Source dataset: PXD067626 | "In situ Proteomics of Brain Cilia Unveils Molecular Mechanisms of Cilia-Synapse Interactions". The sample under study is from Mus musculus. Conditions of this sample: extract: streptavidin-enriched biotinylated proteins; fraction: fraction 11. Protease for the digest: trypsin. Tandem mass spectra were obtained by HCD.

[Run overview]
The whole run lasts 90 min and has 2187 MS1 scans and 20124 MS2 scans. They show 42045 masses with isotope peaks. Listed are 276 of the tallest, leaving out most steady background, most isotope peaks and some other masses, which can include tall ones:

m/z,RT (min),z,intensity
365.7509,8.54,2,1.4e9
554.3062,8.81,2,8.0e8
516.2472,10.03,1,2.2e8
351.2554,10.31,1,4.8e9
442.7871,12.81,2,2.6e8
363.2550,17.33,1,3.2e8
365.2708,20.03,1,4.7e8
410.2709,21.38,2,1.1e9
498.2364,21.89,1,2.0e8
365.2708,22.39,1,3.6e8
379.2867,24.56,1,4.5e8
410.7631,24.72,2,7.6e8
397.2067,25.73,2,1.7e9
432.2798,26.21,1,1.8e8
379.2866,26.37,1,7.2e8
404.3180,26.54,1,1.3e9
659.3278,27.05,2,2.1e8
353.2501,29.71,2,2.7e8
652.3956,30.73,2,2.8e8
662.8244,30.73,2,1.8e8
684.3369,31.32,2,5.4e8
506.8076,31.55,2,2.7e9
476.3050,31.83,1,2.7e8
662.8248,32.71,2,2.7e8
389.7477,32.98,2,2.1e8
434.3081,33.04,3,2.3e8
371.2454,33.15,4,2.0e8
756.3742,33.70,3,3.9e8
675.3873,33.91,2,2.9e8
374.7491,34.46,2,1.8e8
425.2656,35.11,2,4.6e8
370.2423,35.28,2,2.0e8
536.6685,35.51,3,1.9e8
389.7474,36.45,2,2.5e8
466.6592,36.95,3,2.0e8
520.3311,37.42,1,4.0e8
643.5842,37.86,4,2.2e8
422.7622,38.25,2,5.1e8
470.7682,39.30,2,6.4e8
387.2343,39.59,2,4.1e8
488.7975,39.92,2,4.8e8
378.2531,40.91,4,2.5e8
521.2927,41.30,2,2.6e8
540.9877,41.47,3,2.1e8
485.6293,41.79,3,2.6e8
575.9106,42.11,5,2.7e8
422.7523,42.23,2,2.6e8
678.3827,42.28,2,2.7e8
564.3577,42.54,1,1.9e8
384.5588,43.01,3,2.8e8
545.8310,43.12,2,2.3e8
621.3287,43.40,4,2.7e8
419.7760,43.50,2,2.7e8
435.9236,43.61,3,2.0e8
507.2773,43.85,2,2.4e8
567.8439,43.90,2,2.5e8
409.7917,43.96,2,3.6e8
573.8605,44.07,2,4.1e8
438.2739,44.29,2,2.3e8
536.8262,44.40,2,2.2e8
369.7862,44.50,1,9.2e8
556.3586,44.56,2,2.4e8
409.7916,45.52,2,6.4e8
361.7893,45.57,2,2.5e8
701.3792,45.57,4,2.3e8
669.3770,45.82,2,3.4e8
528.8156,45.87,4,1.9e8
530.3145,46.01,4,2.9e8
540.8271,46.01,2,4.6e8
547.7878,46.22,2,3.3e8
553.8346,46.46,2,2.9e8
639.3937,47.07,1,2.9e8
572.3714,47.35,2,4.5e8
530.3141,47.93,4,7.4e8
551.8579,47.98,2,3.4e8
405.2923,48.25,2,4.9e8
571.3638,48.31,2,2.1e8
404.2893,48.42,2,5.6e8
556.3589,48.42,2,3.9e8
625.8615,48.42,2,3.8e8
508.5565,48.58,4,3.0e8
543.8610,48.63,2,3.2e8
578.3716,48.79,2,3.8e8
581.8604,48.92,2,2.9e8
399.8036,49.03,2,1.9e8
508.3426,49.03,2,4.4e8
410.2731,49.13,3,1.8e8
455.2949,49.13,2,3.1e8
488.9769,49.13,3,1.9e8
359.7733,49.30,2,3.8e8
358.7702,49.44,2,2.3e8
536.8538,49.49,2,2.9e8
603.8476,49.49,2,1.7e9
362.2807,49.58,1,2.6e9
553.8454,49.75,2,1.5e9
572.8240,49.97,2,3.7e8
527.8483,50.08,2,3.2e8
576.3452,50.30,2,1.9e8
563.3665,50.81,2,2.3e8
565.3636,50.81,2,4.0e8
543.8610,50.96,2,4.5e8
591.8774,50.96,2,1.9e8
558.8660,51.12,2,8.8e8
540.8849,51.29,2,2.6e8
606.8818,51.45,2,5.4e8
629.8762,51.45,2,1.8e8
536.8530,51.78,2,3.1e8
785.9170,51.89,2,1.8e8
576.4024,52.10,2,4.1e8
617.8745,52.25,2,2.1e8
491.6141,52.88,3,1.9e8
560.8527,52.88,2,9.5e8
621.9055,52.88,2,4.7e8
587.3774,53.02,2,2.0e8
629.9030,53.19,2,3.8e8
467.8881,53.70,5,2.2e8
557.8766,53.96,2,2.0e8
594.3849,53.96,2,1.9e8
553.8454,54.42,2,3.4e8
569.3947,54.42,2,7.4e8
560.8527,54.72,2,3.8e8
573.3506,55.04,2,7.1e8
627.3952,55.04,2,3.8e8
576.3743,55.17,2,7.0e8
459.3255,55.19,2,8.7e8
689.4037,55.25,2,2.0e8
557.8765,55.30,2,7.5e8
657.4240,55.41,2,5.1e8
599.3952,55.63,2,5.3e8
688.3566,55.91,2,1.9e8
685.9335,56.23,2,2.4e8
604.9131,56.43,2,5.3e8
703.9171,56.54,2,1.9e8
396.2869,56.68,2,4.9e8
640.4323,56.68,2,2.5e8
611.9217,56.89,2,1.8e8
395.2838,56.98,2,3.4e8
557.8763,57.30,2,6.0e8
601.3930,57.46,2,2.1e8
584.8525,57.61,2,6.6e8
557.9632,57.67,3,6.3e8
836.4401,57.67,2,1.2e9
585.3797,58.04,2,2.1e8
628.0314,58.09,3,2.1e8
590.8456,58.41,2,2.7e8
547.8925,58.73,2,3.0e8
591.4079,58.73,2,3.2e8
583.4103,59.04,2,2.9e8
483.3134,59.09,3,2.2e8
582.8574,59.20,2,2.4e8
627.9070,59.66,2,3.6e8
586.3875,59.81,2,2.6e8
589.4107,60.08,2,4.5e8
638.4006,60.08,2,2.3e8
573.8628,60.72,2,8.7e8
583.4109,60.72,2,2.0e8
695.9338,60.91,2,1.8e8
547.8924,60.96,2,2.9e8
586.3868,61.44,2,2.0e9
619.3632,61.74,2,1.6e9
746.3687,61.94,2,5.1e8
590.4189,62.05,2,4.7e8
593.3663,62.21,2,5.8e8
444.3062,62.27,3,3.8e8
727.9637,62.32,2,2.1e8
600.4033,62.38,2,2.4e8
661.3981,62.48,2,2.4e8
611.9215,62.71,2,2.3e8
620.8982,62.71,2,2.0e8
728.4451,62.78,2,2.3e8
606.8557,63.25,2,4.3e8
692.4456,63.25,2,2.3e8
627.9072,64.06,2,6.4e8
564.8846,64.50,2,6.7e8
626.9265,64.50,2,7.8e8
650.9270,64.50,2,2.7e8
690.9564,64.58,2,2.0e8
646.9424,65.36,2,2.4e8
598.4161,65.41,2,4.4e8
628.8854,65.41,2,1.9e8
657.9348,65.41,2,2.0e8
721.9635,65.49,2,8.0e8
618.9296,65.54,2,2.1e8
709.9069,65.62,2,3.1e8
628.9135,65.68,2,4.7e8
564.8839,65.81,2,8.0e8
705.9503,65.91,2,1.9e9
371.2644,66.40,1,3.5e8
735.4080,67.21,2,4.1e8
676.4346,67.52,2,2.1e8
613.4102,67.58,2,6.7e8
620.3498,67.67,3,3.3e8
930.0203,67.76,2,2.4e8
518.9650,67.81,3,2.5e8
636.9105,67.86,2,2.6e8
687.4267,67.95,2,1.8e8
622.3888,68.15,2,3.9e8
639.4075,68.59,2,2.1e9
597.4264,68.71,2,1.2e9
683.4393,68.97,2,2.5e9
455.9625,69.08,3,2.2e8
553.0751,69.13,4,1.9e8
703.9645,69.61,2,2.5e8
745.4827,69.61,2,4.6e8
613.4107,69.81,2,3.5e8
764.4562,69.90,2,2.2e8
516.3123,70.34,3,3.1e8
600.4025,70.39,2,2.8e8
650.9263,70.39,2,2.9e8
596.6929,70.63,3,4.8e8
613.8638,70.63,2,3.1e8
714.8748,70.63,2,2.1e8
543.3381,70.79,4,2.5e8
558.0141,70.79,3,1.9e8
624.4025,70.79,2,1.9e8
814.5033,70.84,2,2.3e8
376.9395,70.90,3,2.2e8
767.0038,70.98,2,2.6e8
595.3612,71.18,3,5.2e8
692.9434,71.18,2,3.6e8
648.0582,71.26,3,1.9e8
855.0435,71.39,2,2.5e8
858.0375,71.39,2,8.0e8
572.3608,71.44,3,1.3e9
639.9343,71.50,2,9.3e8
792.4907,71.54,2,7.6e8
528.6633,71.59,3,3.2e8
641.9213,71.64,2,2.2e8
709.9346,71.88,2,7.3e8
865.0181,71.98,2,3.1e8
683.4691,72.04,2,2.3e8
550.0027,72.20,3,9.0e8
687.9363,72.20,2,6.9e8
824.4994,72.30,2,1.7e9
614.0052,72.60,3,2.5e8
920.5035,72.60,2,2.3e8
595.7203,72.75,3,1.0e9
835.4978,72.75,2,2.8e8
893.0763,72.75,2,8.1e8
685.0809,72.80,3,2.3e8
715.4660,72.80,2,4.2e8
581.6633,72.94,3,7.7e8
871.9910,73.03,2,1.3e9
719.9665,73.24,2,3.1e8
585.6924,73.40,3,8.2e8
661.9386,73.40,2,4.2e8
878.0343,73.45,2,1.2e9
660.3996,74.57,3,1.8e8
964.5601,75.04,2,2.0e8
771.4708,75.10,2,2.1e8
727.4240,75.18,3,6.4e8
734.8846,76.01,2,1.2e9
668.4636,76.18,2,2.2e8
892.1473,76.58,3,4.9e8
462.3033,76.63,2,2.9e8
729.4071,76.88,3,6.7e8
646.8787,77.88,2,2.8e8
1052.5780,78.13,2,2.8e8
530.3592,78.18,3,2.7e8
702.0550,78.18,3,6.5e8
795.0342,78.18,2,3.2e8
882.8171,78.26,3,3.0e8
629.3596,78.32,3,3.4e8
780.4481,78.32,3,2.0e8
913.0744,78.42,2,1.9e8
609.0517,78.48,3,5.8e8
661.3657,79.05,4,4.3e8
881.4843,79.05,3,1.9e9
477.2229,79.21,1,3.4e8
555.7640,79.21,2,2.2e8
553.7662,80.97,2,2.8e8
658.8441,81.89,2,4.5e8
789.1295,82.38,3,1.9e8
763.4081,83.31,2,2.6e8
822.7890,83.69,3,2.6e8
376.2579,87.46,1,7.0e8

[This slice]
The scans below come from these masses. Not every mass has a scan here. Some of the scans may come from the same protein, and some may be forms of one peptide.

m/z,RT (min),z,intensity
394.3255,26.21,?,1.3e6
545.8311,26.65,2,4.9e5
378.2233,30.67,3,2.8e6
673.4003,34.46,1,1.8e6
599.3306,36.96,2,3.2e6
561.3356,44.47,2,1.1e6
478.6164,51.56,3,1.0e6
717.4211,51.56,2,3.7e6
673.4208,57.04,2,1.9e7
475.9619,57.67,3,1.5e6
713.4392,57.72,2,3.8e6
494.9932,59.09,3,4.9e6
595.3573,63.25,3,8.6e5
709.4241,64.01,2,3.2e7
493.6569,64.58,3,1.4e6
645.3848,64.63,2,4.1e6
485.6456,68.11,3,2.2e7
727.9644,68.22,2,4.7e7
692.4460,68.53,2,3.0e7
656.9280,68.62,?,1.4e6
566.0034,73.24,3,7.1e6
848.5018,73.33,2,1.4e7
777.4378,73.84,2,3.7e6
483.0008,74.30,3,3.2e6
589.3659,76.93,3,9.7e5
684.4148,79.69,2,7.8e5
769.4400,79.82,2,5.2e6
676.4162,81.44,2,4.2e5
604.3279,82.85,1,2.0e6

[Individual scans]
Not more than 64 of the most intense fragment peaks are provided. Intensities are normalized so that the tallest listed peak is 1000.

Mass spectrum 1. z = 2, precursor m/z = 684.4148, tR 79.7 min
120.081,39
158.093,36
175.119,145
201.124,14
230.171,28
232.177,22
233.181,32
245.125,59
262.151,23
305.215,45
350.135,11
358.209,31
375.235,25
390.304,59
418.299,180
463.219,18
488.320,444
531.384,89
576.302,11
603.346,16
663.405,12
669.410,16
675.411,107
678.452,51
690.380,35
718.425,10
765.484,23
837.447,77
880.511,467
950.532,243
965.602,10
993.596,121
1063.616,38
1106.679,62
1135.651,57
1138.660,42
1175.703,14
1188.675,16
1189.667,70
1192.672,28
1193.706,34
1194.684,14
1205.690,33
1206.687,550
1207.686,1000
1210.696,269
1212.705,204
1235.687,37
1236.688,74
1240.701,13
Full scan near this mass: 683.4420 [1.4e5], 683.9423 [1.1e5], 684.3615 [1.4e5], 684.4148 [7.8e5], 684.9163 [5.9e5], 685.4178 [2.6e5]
Peak annotations: 120.081: imm(F) | 158.093: y1-NH3 | 175.119: y1 | 201.124: int. LS | 245.125: y2-NH3 | 262.151: y2 | 305.215: tag ion | 350.135: int. FSD | 358.209: y3-NH3 | 375.235: y3 | 390.304: a1 | 418.299: b1 | 463.219: int. LFSD | 488.320: y4 | 531.384: b2 | 603.346: y5 | 675.411: precursor-H2O++ | 678.452: b3 | 690.380: y6 | 765.484: b4 | 837.447: y7 | 880.511: b5 | 950.532: y8 | 965.602: a6 | 993.596: b6 | 1106.679: b7 | 1175.703: b8-H2O | 1193.706: b8
Ranked matches:
* [TMTpro]-ILFSDILSR (99%)

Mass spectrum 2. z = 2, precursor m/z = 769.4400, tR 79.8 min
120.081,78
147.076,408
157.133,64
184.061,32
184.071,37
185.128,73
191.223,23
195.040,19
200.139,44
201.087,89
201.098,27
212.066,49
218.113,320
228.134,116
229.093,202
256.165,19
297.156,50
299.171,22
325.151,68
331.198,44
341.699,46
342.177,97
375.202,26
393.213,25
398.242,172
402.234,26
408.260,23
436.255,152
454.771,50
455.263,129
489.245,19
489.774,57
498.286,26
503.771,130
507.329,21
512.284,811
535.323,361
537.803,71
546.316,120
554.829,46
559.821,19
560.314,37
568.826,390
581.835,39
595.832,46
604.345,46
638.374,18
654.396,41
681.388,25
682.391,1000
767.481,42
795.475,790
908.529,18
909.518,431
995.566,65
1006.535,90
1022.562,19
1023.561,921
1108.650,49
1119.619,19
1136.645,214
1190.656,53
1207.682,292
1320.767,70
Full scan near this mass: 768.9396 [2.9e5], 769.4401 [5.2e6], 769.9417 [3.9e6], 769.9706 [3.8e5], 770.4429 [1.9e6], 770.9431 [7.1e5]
Peak annotations: 120.081: imm(F) | 147.076: y1 | 157.133: int. IA-CO | 185.128: int. IA | 200.139: int. IN-CO | 201.087: y2-NH3 | 201.098: int. NN-CO | 218.113: y2 | 228.134: int. IN | 229.093: int. NN | 256.165: int. ALA | 299.171: int. NIA | 331.198: y3 | 342.177: int. INN | 375.202: int. FIN | 402.234: y4 | 408.260: a1 | 436.255: b1 | 455.263: int. INNI | 489.245: int. FINN | 507.329: a2 | 535.323: b2 | 654.396: a3 | 682.391: b3 | 767.481: a4 | 795.475: b4 | 909.518: b5 | 995.566: a6 | 1006.535: b6-NH3 | 1023.561: b6 | 1108.650: a7 | 1119.619: b7-NH3 | 1136.645: b7 | 1190.656: b8-NH3 | 1207.682: b8 | 1320.767: b9
Ranked matches:
* [TMTpro]-MVFINNIALAQ (99%)

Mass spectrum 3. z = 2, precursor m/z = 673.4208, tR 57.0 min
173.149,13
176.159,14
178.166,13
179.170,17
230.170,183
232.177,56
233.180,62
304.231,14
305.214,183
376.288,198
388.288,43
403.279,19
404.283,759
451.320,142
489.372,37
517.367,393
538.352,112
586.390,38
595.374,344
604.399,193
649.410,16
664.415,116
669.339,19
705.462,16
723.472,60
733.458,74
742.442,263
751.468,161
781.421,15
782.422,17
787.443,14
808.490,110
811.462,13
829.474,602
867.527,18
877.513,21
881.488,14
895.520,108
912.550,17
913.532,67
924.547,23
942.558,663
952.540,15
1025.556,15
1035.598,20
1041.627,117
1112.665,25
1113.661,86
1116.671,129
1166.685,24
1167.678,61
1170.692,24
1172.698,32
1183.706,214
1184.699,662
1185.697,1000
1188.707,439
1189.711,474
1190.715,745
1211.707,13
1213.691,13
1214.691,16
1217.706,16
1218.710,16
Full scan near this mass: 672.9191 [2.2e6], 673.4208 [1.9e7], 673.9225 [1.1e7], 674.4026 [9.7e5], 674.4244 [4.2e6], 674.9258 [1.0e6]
Peak annotations: 305.214: tag ion | 376.288: a1 | 404.283: b1 | 451.320: y1 | 489.372: a2 | 517.367: b2 | 538.352: y2 | 586.390: b3-H2O | 595.374: y3 | 604.399: b3 | 664.415: precursor-H2O++ | 723.472: a4 | 733.458: b4-H2O | 742.442: y4 | 751.468: b4 | 808.490: b5 | 811.462: y5-H2O | 829.474: y5 | 867.527: a6 | 877.513: b6-H2O | 895.520: b6 | 924.547: y6-H2O | 942.558: y6
Ranked matches:
* [TMTpro]-VISFGSK[TMTpro] (99%)

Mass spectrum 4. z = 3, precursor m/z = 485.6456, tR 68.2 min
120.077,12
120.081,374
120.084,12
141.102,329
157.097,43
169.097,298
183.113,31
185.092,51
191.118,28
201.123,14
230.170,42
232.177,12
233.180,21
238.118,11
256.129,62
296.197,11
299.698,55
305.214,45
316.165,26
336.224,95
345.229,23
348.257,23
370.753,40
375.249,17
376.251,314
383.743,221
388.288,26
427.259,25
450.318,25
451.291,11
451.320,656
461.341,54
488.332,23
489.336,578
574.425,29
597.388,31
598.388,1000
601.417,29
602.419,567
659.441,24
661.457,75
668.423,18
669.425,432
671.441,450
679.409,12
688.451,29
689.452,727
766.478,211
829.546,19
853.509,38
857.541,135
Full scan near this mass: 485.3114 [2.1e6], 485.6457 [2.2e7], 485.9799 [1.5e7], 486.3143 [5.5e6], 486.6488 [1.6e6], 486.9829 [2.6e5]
Peak annotations: 120.081: imm(F) | 141.102: int. PA-CO | 157.097: int. SP-CO | 169.097: int. PA | 183.113: int. LS-H2O | 185.092: int. SP | 201.123: int. LS | 238.118: int. SPA-H2O | 256.129: int. SPA | 299.698: y2++ | 305.214: tag ion | 316.165: int. PAF | 348.257: a1 | 376.251: b1 | 383.743: y4++ | 427.259: y5++ | 451.320: y1 | 461.341: a2 | 489.336: b2 | 574.425: a3 | 598.388: y2 | 602.419: b3 | 661.457: a4 | 669.425: y3 | 671.441: b4-H2O | 689.452: b4 | 766.478: y4 | 829.546: a6 | 853.509: y5 | 857.541: b6
Ranked matches:
* [TMTpro]-AILSPAFK[TMTpro] (99%)

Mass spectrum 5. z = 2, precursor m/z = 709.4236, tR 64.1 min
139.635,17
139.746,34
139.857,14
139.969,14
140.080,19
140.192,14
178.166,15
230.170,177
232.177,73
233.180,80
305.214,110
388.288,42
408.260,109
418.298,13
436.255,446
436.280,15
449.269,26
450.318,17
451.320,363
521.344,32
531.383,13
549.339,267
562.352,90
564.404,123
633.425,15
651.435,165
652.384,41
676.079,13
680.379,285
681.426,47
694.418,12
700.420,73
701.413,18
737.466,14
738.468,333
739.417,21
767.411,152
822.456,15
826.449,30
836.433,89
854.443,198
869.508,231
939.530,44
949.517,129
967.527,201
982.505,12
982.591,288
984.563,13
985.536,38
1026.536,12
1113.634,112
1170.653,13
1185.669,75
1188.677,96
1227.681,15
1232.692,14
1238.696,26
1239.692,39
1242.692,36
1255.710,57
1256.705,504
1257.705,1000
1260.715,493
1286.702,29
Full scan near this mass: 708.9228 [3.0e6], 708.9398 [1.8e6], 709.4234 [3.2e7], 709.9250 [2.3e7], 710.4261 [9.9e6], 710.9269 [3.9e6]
Peak annotations: 305.214: tag ion | 408.260: a1 | 436.255: b1 | 451.320: y1 | 521.344: a2 | 549.339: b2 | 564.404: y2 | 633.425: y3-H2O | 651.435: y3 | 652.384: a3 | 680.379: b3 | 700.420: precursor-H2O++ | 738.468: y4 | 739.417: a4 | 767.411: b4 | 826.449: a5 | 836.433: b5-H2O | 854.443: b5 | 869.508: y5 | 939.530: a6 | 949.517: b6-H2O | 967.527: b6 | 982.591: y6
Ranked matches:
* [TMTpro]-MLMSSIK[TMTpro] (99%)

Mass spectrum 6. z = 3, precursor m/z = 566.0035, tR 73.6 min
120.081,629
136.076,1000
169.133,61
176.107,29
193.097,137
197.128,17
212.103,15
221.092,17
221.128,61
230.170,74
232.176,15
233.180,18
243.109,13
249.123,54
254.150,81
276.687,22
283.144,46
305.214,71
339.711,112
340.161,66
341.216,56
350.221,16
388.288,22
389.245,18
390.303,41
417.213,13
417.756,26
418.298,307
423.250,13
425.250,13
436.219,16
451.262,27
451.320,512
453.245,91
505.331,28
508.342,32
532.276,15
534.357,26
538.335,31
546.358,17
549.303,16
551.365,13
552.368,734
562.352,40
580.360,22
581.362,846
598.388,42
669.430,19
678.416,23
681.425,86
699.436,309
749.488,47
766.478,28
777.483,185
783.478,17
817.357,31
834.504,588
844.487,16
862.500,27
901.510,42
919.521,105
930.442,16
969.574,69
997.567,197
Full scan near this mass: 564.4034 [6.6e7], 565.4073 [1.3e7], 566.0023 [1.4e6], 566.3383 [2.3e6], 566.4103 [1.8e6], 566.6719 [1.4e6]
Peak annotations: 120.081: imm(F) | 136.076: imm(Y) | 169.133: int. PV-CO | 193.097: int. GY-CO | 197.128: int. PV | 221.092: int. GY | 221.128: int. FT-CO | 249.123: int. FT | 254.150: int. PVG | 276.687: y2++ | 305.214: tag ion | 341.216: y3-H2O++ | 350.221: y3++ | 390.303: a1 | 417.213: int. YPVG | 418.298: b1 | 451.262: y5-H2O++ | 451.320: y1 | 534.357: y2-H2O | 552.368: y2 | 581.362: b2 | 678.416: b3 | 681.425: y3-H2O | 699.436: y3 | 749.488: a4 | 777.483: b4 | 834.504: b5 | 844.487: y4-H2O | 862.500: y4 | 901.510: y5-H2O | 919.521: y5 | 969.574: a6 | 997.567: b6
Ranked matches:
* [TMTpro]-IYPVGYFTK[TMTpro] (99%)

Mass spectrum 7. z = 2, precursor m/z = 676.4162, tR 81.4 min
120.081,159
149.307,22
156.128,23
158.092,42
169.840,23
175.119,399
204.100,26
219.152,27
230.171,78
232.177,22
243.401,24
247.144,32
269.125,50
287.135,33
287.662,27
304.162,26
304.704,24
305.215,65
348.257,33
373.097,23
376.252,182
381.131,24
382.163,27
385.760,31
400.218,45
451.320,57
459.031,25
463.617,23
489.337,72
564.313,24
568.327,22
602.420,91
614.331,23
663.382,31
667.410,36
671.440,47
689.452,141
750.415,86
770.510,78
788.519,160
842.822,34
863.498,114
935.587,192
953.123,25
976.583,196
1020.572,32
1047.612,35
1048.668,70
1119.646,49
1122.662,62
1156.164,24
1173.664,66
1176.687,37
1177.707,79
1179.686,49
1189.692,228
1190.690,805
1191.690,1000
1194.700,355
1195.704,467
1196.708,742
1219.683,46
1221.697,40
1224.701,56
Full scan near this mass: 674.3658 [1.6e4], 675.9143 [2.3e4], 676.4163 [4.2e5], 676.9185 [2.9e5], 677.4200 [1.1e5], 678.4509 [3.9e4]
Peak annotations: 120.081: imm(F) | 158.092: y1-NH3 | 175.119: y1 | 287.135: y2-NH3 | 304.162: y2 | 305.215: tag ion | 348.257: a1 | 376.252: b1 | 400.218: y3-NH3 | 489.337: b2 | 564.313: y4 | 602.420: b3 | 663.382: y5 | 667.410: precursor-H2O++ | 671.440: b4-H2O | 689.452: b4 | 750.415: y6 | 770.510: b5-H2O | 788.519: b5 | 863.498: y7 | 935.587: b6 | 976.583: y8 | 1048.668: b7 | 1177.707: b8
Ranked matches:
* [TMTpro]-ALLSVFLER (99%)

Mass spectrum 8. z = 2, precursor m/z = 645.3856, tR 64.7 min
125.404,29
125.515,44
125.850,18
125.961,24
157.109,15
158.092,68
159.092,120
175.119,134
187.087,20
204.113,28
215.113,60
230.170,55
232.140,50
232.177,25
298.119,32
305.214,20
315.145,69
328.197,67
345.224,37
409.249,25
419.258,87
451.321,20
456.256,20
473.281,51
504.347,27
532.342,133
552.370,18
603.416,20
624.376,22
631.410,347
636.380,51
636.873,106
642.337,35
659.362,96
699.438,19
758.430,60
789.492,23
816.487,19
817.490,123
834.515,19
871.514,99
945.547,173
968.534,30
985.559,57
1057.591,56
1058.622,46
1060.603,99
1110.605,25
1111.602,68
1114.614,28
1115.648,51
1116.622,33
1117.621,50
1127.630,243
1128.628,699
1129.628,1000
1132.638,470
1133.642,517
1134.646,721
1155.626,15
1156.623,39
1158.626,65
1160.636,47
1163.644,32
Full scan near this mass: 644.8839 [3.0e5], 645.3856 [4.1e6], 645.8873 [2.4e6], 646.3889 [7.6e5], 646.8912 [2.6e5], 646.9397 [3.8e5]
Peak annotations: 157.109: y1-H2O | 158.092: y1-NH3 | 159.092: imm(W) | 175.119: y1 | 215.113: y2-NH3 | 232.140: y2 | 305.214: tag ion | 328.197: y3-NH3 | 345.224: y3 | 419.258: b1 | 456.256: y4-NH3 | 473.281: y4 | 504.347: a2 | 532.342: b2 | 603.416: a3 | 631.410: b3 | 636.380: precursor-H2O++ | 636.873: precursor-NH3++ | 642.337: y5-NH3 | 659.362: y5 | 758.430: y6 | 789.492: a4 | 817.490: b4 | 871.514: y7 | 945.547: b5 | 1058.622: b6 | 1115.648: b7
Ranked matches:
* [TMTpro]-NLVWQLGR (99%)

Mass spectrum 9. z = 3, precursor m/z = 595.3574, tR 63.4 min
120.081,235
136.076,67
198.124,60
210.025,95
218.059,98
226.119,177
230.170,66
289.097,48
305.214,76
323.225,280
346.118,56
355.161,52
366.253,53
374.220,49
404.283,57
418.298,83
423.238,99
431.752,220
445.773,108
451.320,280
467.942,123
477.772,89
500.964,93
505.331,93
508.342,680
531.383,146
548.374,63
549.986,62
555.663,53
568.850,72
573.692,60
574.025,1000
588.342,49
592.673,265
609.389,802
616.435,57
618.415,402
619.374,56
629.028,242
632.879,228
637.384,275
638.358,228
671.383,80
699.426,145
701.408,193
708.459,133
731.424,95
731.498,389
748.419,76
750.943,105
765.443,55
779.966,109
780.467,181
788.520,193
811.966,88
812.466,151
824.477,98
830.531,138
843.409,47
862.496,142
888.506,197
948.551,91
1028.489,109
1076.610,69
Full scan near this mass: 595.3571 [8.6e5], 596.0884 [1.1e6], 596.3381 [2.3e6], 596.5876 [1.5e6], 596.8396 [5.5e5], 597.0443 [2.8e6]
Peak annotations: 305.214: tag ion | 346.118: int. GC[Carbamidomethyl]Q | 451.320: y1 | 505.331: b2 | 508.342: y2 | 609.389: y3 | 618.415: b3 | 708.459: y4 | 731.498: b4 | 788.520: b5 | 948.551: b6 | 1076.610: b7
Ranked matches:
* [TMTpro]-SLLIGC[Carbamidomethyl]QVTGK[TMTpro] (99%)

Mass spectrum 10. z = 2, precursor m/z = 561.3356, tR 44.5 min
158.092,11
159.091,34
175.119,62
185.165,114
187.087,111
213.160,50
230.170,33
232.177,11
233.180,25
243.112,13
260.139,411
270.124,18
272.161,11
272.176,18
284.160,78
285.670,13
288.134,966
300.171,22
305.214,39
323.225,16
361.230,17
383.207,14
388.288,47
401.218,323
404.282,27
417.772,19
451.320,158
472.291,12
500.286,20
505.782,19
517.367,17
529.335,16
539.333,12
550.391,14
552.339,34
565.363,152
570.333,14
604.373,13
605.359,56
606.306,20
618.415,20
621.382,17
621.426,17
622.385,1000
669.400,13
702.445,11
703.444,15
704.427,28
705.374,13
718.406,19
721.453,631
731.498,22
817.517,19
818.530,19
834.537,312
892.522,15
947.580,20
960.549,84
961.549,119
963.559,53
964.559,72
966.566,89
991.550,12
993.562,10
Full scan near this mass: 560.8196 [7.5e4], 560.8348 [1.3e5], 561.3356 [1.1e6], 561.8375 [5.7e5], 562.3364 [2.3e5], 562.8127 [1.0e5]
Peak annotations: 159.091: imm(W) | 185.165: int. LV-CO | 213.160: int. LV | 260.139: a2 | 270.124: b2-H2O | 272.176: int. WL-CO | 288.134: b2 | 300.171: int. WL | 305.214: tag ion | 361.230: y4++ | 383.207: b3-H2O | 401.218: b3 | 417.772: y5++ | 451.320: y1 | 472.291: a4 | 500.286: b4 | 565.363: y2 | 604.373: y3-H2O | 605.359: y3-NH3 | 622.385: y3 | 703.444: y4-H2O | 704.427: y4-NH3 | 721.453: y4 | 817.517: y5-NH3 | 834.537: y5
Ranked matches:
* TWLVGNK[TMTpro] (98%)

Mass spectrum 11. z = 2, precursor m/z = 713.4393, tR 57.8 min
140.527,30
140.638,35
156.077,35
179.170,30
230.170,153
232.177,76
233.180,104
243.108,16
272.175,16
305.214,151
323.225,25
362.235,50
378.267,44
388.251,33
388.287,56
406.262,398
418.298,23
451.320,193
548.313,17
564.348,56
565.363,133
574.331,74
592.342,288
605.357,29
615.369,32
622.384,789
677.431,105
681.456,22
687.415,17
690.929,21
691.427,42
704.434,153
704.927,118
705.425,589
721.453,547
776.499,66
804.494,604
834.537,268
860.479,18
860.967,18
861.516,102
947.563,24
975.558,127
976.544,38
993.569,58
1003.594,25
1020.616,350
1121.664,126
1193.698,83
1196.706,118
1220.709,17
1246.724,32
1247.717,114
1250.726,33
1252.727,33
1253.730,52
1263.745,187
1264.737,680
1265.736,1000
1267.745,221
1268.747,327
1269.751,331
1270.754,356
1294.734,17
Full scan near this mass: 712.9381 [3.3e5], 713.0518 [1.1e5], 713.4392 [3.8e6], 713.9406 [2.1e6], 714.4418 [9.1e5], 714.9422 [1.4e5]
Against scan 10, this peptide measures about 304.21 Da heavier. Recurring here: scan 10's y1, y2, y3, y4 and y5. Shifted by that mass: that scan's b2 to 592.342, b3 to 705.425, b4 to 804.494.
Peak annotations: 305.214: tag ion | 378.267: a1 | 406.262: b1 | 451.320: y1 | 564.348: a2 | 565.363: y2 | 574.331: b2-H2O | 592.342: b2 | 605.357: y3-NH3 | 622.384: y3 | 677.431: a3 | 687.415: b3-H2O | 704.434: precursor-H2O++ | 704.927: precursor-NH3++ | 705.425: b3 | 721.453: y4 | 776.499: a4 | 804.494: b4 | 834.537: y5 | 861.516: b5 | 947.563: a6 | 975.558: b6 | 1003.594: y6-NH3 | 1020.616: y6
Ranked matches:
* [TMTpro]-TWLVGNK[TMTpro] (99%)

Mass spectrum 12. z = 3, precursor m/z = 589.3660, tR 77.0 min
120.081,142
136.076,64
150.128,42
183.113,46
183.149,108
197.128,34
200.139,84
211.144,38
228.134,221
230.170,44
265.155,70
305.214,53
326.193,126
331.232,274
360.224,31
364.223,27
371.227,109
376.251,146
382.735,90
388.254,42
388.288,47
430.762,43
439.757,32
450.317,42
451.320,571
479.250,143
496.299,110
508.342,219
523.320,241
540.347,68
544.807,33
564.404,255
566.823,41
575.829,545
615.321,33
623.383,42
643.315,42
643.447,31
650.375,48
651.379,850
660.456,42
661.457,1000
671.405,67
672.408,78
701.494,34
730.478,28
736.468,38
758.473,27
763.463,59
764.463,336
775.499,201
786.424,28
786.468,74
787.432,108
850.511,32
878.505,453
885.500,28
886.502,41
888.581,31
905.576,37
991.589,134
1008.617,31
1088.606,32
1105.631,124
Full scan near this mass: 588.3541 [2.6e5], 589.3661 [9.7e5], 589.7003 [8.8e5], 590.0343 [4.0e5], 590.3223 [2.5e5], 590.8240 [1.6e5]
Peak annotations: 120.081: imm(F) | 183.149: int. PL-CO | 200.139: int. IN-CO | 211.144: int. PL | 228.134: int. IN | 305.214: tag ion | 331.232: y3++ | 376.251: b1 | 388.254: y4++ | 451.320: y1 | 523.320: b2 | 564.404: y2 | 623.383: a3 | 643.447: y3-H2O | 651.379: b3 | 661.457: y3 | 736.468: a4 | 758.473: y4-NH3 | 764.463: b4 | 775.499: y4 | 850.511: a5 | 878.505: b5 | 888.581: y5 | 991.589: b6 | 1088.606: b7-NH3 | 1105.631: b7
Ranked matches:
* [TMTpro]-AFQINLNPLK[TMTpro] (99%)

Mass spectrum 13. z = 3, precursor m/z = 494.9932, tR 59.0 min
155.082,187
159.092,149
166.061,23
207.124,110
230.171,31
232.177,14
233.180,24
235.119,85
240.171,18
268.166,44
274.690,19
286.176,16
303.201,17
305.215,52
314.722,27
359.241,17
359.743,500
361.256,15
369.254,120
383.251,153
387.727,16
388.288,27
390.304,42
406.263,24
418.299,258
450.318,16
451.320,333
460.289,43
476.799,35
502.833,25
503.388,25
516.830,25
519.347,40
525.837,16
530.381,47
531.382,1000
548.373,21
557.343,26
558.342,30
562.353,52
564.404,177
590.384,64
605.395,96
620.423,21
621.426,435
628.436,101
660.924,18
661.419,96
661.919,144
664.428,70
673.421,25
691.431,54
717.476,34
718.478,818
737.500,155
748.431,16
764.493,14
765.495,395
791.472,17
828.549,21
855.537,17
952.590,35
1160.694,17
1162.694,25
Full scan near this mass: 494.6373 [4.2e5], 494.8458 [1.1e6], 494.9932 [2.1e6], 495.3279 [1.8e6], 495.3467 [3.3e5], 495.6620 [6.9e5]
Peak annotations: 155.082: int. PG | 207.124: int. PH-CO | 235.119: int. PH | 268.166: int. PGL | 305.215: tag ion | 359.743: y4++ | 383.251: b4++ | 390.304: a1 | 418.299: b1 | 451.320: y1 | 460.289: b6++ | 476.799: y6++ | 503.388: a2 | 516.830: b7++ | 531.382: b2 | 564.404: y2 | 621.426: y3 | 628.436: b3 | 718.478: y4 | 737.500: a4 | 765.495: b4 | 855.537: y5 | 952.590: y6
Ranked matches:
* [TMTpro]-LLPHPGLK[TMTpro] (99%)

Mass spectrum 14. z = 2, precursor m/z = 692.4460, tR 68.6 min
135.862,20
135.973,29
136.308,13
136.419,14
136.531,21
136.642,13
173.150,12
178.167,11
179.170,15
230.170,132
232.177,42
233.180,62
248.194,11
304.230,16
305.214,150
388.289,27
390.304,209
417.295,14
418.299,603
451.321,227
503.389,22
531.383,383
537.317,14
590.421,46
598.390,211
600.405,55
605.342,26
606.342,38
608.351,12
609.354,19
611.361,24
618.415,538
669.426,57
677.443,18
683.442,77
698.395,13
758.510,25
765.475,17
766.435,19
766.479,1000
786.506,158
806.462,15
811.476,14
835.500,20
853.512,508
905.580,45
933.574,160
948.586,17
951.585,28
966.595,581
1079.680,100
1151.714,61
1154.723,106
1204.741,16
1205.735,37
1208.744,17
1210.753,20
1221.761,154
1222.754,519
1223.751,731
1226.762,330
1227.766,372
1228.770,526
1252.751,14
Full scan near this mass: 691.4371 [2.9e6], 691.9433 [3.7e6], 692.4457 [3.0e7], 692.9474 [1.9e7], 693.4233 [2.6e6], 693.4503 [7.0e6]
Relative to scan 4, this peptide measures about 71.04 Da lighter. The peaks in common include that scan's y1, y2, y3, y4 and y5. Shifted by that mass: that scan's b2 to 418.299 (b1 here), b3 to 531.383 (b2 here), b4 to 618.415 (b3 here), b6 to 786.506 (b5 here).
Peak annotations: 305.214: tag ion | 390.304: a1 | 418.299: b1 | 451.321: y1 | 503.389: a2 | 531.383: b2 | 590.421: a3 | 598.390: y2 | 600.405: b3-H2O | 618.415: b3 | 669.426: y3 | 683.442: precursor-H2O++ | 758.510: a5 | 766.479: y4 | 786.506: b5 | 835.500: y5-H2O | 853.512: y5 | 905.580: a6 | 933.574: b6 | 948.586: y6-H2O | 966.595: y6
Ranked matches:
* [TMTpro]-ILSPAFK[TMTpro] (99%)

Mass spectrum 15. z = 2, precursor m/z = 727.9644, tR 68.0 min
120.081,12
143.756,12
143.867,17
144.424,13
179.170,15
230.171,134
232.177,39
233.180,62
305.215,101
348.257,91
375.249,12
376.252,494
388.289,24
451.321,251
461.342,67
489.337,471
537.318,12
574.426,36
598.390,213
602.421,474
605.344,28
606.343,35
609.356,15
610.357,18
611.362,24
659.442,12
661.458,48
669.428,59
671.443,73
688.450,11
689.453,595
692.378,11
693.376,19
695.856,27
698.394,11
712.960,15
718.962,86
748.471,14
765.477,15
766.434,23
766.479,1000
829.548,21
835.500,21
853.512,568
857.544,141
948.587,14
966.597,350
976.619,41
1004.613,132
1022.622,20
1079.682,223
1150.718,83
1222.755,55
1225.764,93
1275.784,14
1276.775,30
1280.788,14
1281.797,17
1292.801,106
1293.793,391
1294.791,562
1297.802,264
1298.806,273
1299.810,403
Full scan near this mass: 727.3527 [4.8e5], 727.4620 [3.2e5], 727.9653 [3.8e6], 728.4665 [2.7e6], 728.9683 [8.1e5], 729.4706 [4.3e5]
Same neutral mass as scan 4, in a different charge state and at about the same time. Recurring here: scan 4's b3, b4, b6, y1, y2, y3, y4 and y5.
Peak annotations: 120.081: imm(F) | 305.215: tag ion | 348.257: a1 | 376.252: b1 | 451.321: y1 | 461.342: a2 | 489.337: b2 | 574.426: a3 | 598.390: y2 | 602.421: b3 | 661.458: a4 | 669.428: y3 | 671.443: b4-H2O | 689.453: b4 | 718.962: precursor-H2O++ | 748.471: y4-H2O | 766.479: y4 | 829.548: a6 | 835.500: y5-H2O | 853.512: y5 | 857.544: b6 | 948.587: y6-H2O | 966.597: y6 | 976.619: a7 | 1004.613: b7 | 1079.682: y7
Ranked matches:
* [TMTpro]-AILSPAFK[TMTpro] (99%)

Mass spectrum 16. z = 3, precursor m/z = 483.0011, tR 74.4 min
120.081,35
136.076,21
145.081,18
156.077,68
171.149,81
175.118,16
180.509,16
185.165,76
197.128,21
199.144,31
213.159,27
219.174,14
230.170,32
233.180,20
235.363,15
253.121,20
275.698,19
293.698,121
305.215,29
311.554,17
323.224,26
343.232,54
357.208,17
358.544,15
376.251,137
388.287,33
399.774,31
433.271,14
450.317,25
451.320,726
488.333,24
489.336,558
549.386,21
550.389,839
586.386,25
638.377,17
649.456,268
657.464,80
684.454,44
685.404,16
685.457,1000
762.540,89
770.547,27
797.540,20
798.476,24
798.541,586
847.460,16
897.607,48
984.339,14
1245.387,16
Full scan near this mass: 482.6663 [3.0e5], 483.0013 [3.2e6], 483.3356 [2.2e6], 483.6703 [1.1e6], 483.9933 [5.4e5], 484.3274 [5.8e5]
Peak annotations: 171.149: int. VV-CO | 185.165: int. VL-CO | 197.128: int. PV | 199.144: int. VV | 213.159: int. VL | 275.698: y2++ | 305.215: tag ion | 376.251: b1 | 451.320: y1 | 489.336: b2 | 550.389: y2 | 586.386: b3 | 649.456: y3 | 657.464: a4 | 685.457: b4 | 762.540: y4 | 770.547: a5 | 798.541: b5 | 897.607: b6
Ranked matches:
* [TMTpro]-ALPVLVVK[TMTpro] (99%)

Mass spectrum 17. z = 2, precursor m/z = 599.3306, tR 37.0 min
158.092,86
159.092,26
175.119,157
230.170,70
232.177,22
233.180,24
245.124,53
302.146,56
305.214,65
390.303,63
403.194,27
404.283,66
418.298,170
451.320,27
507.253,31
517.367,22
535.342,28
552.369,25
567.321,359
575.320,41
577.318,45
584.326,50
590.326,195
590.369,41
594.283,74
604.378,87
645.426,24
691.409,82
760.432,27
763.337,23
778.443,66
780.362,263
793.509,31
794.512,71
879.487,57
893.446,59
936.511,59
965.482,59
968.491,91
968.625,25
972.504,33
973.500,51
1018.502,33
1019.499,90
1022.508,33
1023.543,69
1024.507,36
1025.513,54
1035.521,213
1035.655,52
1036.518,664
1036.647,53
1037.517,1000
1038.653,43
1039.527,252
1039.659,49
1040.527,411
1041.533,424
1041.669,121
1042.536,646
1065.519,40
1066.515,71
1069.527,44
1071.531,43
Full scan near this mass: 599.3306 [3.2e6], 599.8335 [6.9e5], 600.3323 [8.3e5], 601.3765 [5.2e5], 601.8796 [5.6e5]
Peak annotations: 158.092: y1-NH3 | 159.092: imm(W) | 175.119: y1 | 245.124: y2-NH3 | 302.146: y3-NH3 | 305.214: tag ion | 390.303: a1 | 403.194: y4-NH3 | 418.298: b1 | 507.253: y5 | 590.326: precursor-H2O++ | 594.283: y6 | 604.378: b2 | 691.409: b3 | 760.432: b4-H2O | 763.337: y7-NH3 | 778.443: b4 | 780.362: y7 | 879.487: b5 | 936.511: b6 | 1023.543: b7
Ranked matches:
* [TMTpro]-LWSSTGSR (99%)

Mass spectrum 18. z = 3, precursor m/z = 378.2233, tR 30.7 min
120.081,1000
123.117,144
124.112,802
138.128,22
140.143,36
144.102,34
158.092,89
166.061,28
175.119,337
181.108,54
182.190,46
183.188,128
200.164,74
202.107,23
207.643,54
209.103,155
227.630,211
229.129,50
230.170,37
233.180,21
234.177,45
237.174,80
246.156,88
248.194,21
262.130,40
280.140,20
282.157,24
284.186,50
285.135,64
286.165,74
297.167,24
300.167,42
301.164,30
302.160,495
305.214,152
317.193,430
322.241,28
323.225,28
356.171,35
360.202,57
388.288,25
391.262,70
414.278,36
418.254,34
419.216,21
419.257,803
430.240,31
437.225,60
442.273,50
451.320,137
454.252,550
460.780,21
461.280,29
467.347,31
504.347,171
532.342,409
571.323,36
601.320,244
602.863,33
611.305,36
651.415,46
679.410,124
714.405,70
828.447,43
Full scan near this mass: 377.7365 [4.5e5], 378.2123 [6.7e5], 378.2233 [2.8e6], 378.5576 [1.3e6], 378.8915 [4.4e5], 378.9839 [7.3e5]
Peak annotations: 120.081: imm(F) | 158.092: y1-NH3 | 175.119: y1 | 181.108: int. HA-CO | 209.103: int. HA | 227.630: y4++ | 229.129: y2-NH3 | 246.156: y2 | 280.140: int. HAA | 285.135: int. FH | 300.167: y3-NH3 | 301.164: y5++ | 305.214: tag ion | 317.193: y3 | 356.171: int. FHA | 391.262: a1 | 419.257: b1 | 437.225: y4-NH3 | 454.252: y4 | 504.347: a2 | 532.342: b2 | 601.320: y5 | 651.415: a3 | 679.410: b3 | 714.405: y6
Ranked matches:
* [TMTpro]-NIFHAAR (99%)

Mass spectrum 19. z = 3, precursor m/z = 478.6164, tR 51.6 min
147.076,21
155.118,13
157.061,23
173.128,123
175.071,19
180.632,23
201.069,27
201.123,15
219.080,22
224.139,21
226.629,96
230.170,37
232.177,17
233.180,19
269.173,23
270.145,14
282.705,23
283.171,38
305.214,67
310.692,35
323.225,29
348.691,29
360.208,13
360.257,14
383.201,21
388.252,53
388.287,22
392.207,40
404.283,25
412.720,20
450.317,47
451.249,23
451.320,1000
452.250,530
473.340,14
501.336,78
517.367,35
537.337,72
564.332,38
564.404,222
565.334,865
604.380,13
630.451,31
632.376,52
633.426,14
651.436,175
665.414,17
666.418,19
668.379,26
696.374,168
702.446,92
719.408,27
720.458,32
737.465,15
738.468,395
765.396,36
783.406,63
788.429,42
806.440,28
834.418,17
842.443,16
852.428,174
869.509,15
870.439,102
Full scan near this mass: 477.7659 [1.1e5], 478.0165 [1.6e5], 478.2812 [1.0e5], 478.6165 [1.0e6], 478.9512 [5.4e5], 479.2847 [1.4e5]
Against scan 5, this peptide measures about 15.99 Da heavier. The peaks in common include scan 5's y1, y2, y3, y4 and y5. Moved by the same mass: that scan's b1 to 452.250, b2 to 565.334, b3 to 696.374, b4 to 783.406, b5 to 870.439.
Peak annotations: 147.076: int. SS-CO | 157.061: int. SS-H2O | 173.128: int. SI-CO | 175.071: int. SS | 201.069: int. MS-H2O | 201.123: int. SI | 219.080: int. MS | 282.705: y2++ | 305.214: tag ion | 451.320: y1 | 452.250: b1 | 501.336: b2-CH4SO | 537.337: a2 | 564.404: y2 | 565.334: b2 | 632.376: b3-CH4SO | 633.426: y3-H2O | 651.436: y3 | 668.379: a3 | 696.374: b3 | 719.408: b4-CH4SO | 720.458: y4-H2O | 738.468: y4 | 765.396: b4-H2O | 783.406: b4 | 806.440: b5-CH4SO | 842.443: a5 | 852.428: b5-H2O | 869.509: y5 | 870.439: b5
Ranked matches:
* [TMTpro]-M[Oxidation]LMSSIK[TMTpro] (99%)

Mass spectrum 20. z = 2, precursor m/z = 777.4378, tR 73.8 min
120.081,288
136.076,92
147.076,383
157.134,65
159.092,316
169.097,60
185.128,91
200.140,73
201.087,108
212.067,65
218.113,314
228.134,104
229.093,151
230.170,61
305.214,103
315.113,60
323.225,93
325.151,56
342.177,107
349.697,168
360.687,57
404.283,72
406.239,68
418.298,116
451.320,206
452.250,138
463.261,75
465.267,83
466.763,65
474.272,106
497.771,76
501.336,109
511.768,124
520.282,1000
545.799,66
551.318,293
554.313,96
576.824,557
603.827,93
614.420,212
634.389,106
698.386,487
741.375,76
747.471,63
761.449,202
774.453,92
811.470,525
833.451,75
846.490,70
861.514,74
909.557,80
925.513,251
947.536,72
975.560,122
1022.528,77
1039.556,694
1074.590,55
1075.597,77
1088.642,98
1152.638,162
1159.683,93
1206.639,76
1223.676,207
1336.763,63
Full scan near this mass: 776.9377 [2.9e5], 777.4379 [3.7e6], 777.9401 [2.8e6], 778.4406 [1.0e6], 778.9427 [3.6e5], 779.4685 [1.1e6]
Relative to scan 2, this peptide measures about 16.00 Da heavier. Shared peaks include that scan's y1 and y2. Shifted by that mass: scan 2's b1 to 452.250, b2 to 551.318, b3 to 698.386, b4 to 811.470, b5 to 925.513.
Peak annotations: 120.081: imm(F) | 147.076: y1 | 201.087: y2-NH3 | 218.113: y2 | 305.214: tag ion | 342.177: int. INN | 452.250: b1 | 474.272: int. VFIN | 551.318: b2 | 634.389: b3-CH4SO | 698.386: b3 | 747.471: b4-CH4SO | 811.470: b4 | 861.514: b5-CH4SO | 925.513: b5 | 975.560: b6-CH4SO | 1022.528: b6-NH3 | 1039.556: b6 | 1088.642: b7-CH4SO | 1152.638: b7 | 1159.683: b8-CH4SO | 1223.676: b8 | 1336.763: b9
Ranked matches:
* [TMTpro]-M[Oxidation]VFINNIALAQ (99%)

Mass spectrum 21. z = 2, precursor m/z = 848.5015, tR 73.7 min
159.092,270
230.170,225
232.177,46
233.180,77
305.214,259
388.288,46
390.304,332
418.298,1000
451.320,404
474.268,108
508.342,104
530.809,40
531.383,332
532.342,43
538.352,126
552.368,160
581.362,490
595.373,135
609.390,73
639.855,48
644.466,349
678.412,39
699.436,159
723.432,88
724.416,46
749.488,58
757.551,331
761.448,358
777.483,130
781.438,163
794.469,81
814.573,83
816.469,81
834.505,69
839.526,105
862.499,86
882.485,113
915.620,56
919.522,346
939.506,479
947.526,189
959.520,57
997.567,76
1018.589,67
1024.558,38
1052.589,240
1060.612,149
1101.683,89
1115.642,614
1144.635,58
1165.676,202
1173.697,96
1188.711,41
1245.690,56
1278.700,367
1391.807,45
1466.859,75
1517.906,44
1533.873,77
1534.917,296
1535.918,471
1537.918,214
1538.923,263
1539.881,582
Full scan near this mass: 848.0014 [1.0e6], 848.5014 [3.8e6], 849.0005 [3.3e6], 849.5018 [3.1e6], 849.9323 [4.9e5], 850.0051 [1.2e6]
Same neutral mass as scan 6, in a different charge state and at about the same time. Recurring here: scan 6's b4, b5, b6, y1, y2, y3, y4 and y5.
Peak annotations: 305.214: tag ion | 390.304: a1 | 418.298: b1 | 451.320: y1 | 552.368: y2 | 581.362: b2 | 639.855: y8++ | 678.412: b3 | 699.436: y3 | 749.488: a4 | 777.483: b4 | 834.505: b5 | 862.499: y4 | 919.522: y5 | 997.567: b6 | 1018.589: y6 | 1115.642: y7 | 1144.635: b7 | 1245.690: b8 | 1278.700: y8
Ranked matches:
* [TMTpro]-IYPVGYFTK[TMTpro] (99%)

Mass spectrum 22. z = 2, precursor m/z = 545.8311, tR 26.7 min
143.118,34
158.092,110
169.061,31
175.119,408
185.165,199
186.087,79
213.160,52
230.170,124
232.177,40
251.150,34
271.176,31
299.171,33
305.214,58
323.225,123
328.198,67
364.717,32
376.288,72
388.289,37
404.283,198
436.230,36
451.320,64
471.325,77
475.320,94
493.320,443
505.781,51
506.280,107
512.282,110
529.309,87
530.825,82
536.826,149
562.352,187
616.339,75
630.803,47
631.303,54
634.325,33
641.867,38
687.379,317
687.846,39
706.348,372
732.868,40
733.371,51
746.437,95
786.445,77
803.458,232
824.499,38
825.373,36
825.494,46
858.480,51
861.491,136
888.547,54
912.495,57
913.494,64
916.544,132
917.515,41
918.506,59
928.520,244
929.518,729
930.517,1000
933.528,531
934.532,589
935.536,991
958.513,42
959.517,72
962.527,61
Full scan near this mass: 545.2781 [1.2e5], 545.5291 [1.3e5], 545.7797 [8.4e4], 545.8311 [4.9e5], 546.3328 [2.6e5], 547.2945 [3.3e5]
Peak annotations: 158.092: y1-NH3 | 175.119: y1 | 271.176: y2-NH3 | 305.214: tag ion | 328.198: y3-NH3 | 376.288: a1 | 404.283: b1 | 475.320: b2 | 512.282: y5-NH3 | 529.309: y5 | 536.826: precursor-H2O++ | 562.352: b3 | 616.339: y6 | 687.379: y7 | 746.437: b5 | 803.458: b6 | 888.547: a7 | 916.544: b7
Ranked matches:
* [TMTpro]-VASPSGLR (98%)

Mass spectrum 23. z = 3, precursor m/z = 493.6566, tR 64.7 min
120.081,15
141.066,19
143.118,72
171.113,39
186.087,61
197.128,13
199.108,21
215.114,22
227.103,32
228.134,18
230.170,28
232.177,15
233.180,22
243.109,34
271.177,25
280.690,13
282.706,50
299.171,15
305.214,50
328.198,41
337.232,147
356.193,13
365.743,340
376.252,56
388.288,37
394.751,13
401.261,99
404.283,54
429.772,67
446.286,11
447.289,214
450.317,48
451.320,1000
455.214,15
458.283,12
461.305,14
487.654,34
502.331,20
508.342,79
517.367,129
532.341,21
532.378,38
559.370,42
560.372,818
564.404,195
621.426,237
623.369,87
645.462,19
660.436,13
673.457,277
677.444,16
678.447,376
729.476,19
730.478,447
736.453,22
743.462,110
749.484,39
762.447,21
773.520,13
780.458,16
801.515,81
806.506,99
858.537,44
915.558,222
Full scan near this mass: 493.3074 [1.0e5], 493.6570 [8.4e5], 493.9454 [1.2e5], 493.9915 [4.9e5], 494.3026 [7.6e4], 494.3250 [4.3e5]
Peak annotations: 143.118: int. LG-CO | 171.113: int. LG | 186.087: int. GAG | 228.134: int. GGL | 243.109: int. GAGG | 282.706: y2++ | 299.171: int. LGAG | 305.214: tag ion | 376.252: b1 | 447.289: b2 | 451.320: y1 | 487.654: precursor-H2O+++ | 532.378: a3 | 560.372: b3 | 564.404: y2 | 621.426: y3 | 645.462: a4 | 660.436: y4-H2O | 673.457: b4 | 678.447: y4 | 730.478: b5 | 749.484: y5 | 773.520: a6 | 801.515: b6 | 806.506: y6 | 858.537: b7 | 915.558: b8
Ranked matches:
* [TMTpro]-AALLGAGGLK[TMTpro] (99%)

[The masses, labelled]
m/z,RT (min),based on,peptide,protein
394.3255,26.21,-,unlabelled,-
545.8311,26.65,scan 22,[TMTpro]-VASPSGLR,Kcnj10
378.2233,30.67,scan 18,[TMTpro]-NIFHAAR,Atl1
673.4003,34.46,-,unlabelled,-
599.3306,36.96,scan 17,[TMTpro]-LWSSTGSR,Pnpt1
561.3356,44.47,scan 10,TWLVGNK[TMTpro],Tsc2
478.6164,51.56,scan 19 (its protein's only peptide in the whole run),[TMTpro]-M[Oxidation]LMSSIK[TMTpro],Impa1 (rests on one peptide)
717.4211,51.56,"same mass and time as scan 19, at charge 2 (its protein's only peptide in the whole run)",[TMTpro]-M[Oxidation]LMSSIK[TMTpro],Impa1 (rests on one peptide)
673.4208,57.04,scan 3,[TMTpro]-VISFGSK[TMTpro],Hsph1
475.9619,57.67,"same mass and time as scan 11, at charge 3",[TMTpro]-TWLVGNK[TMTpro],Tsc2
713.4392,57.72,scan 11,[TMTpro]-TWLVGNK[TMTpro],Tsc2
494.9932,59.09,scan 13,[TMTpro]-LLPHPGLK[TMTpro],Atl1 (or a close relative)
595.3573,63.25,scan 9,[TMTpro]-SLLIGC[Carbamidomethyl]QVTGK[TMTpro],Kcnj10
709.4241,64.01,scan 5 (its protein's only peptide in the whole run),[TMTpro]-MLMSSIK[TMTpro],Impa1 (rests on one peptide)
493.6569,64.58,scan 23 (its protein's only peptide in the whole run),[TMTpro]-AALLGAGGLK[TMTpro],Dapk3 (rests on one peptide)
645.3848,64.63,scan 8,[TMTpro]-NLVWQLGR,Hsph1
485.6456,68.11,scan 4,[TMTpro]-AILSPAFK[TMTpro],Hsph1 (or a close relative)
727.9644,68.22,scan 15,[TMTpro]-AILSPAFK[TMTpro],Hsph1 (or a close relative)
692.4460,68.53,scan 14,[TMTpro]-ILSPAFK[TMTpro],Hsph1 (or a close relative)
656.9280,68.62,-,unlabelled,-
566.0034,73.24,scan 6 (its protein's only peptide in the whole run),[TMTpro]-IYPVGYFTK[TMTpro],"Cdsn, a contaminant (rests on one peptide)"
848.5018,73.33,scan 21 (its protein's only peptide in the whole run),[TMTpro]-IYPVGYFTK[TMTpro],"Cdsn, a contaminant (rests on one peptide)"
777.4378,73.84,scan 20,[TMTpro]-M[Oxidation]VFINNIALAQ,Lrpprc
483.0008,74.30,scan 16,[TMTpro]-ALPVLVVK[TMTpro],Tsc2
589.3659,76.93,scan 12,[TMTpro]-AFQINLNPLK[TMTpro],Sypl1
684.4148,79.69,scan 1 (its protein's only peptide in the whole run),[TMTpro]-ILFSDILSR,Ube3b (rests on one peptide)
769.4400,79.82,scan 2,[TMTpro]-MVFINNIALAQ,Lrpprc
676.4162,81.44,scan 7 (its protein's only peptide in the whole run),[TMTpro]-ALLSVFLER,Esyt1 (rests on one peptide)
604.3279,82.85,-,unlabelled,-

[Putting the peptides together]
- Scans 3, 4, 8, 14 and 15: 4 peptides of Heat shock protein 105 kDa (Hsph1, Q61699). These scans cover residues 38-44, 381-388 and 602-609 of its 858 residues. 2 of the peptides could also come from a close relative.
- Scans 9 and 22: 2 peptides of ATP-sensitive inward rectifier potassium channel 10 (Kcnj10, Q9JM63). These scans cover residues 206-216 and 336-343 of its 379 residues.
- Scans 10, 11 and 16: 2 peptides of Tuberin (Tsc2, Q61037). These scans cover residues 822-829 and 1059-1065 of its 1814 residues.
- Scans 13 and 18: 2 peptides of Atlastin-1 (Atl1, Q8BH66). These scans cover residues 268-275 and 440-446 of its 558 residues. 1 of the peptides could also come from a close relative.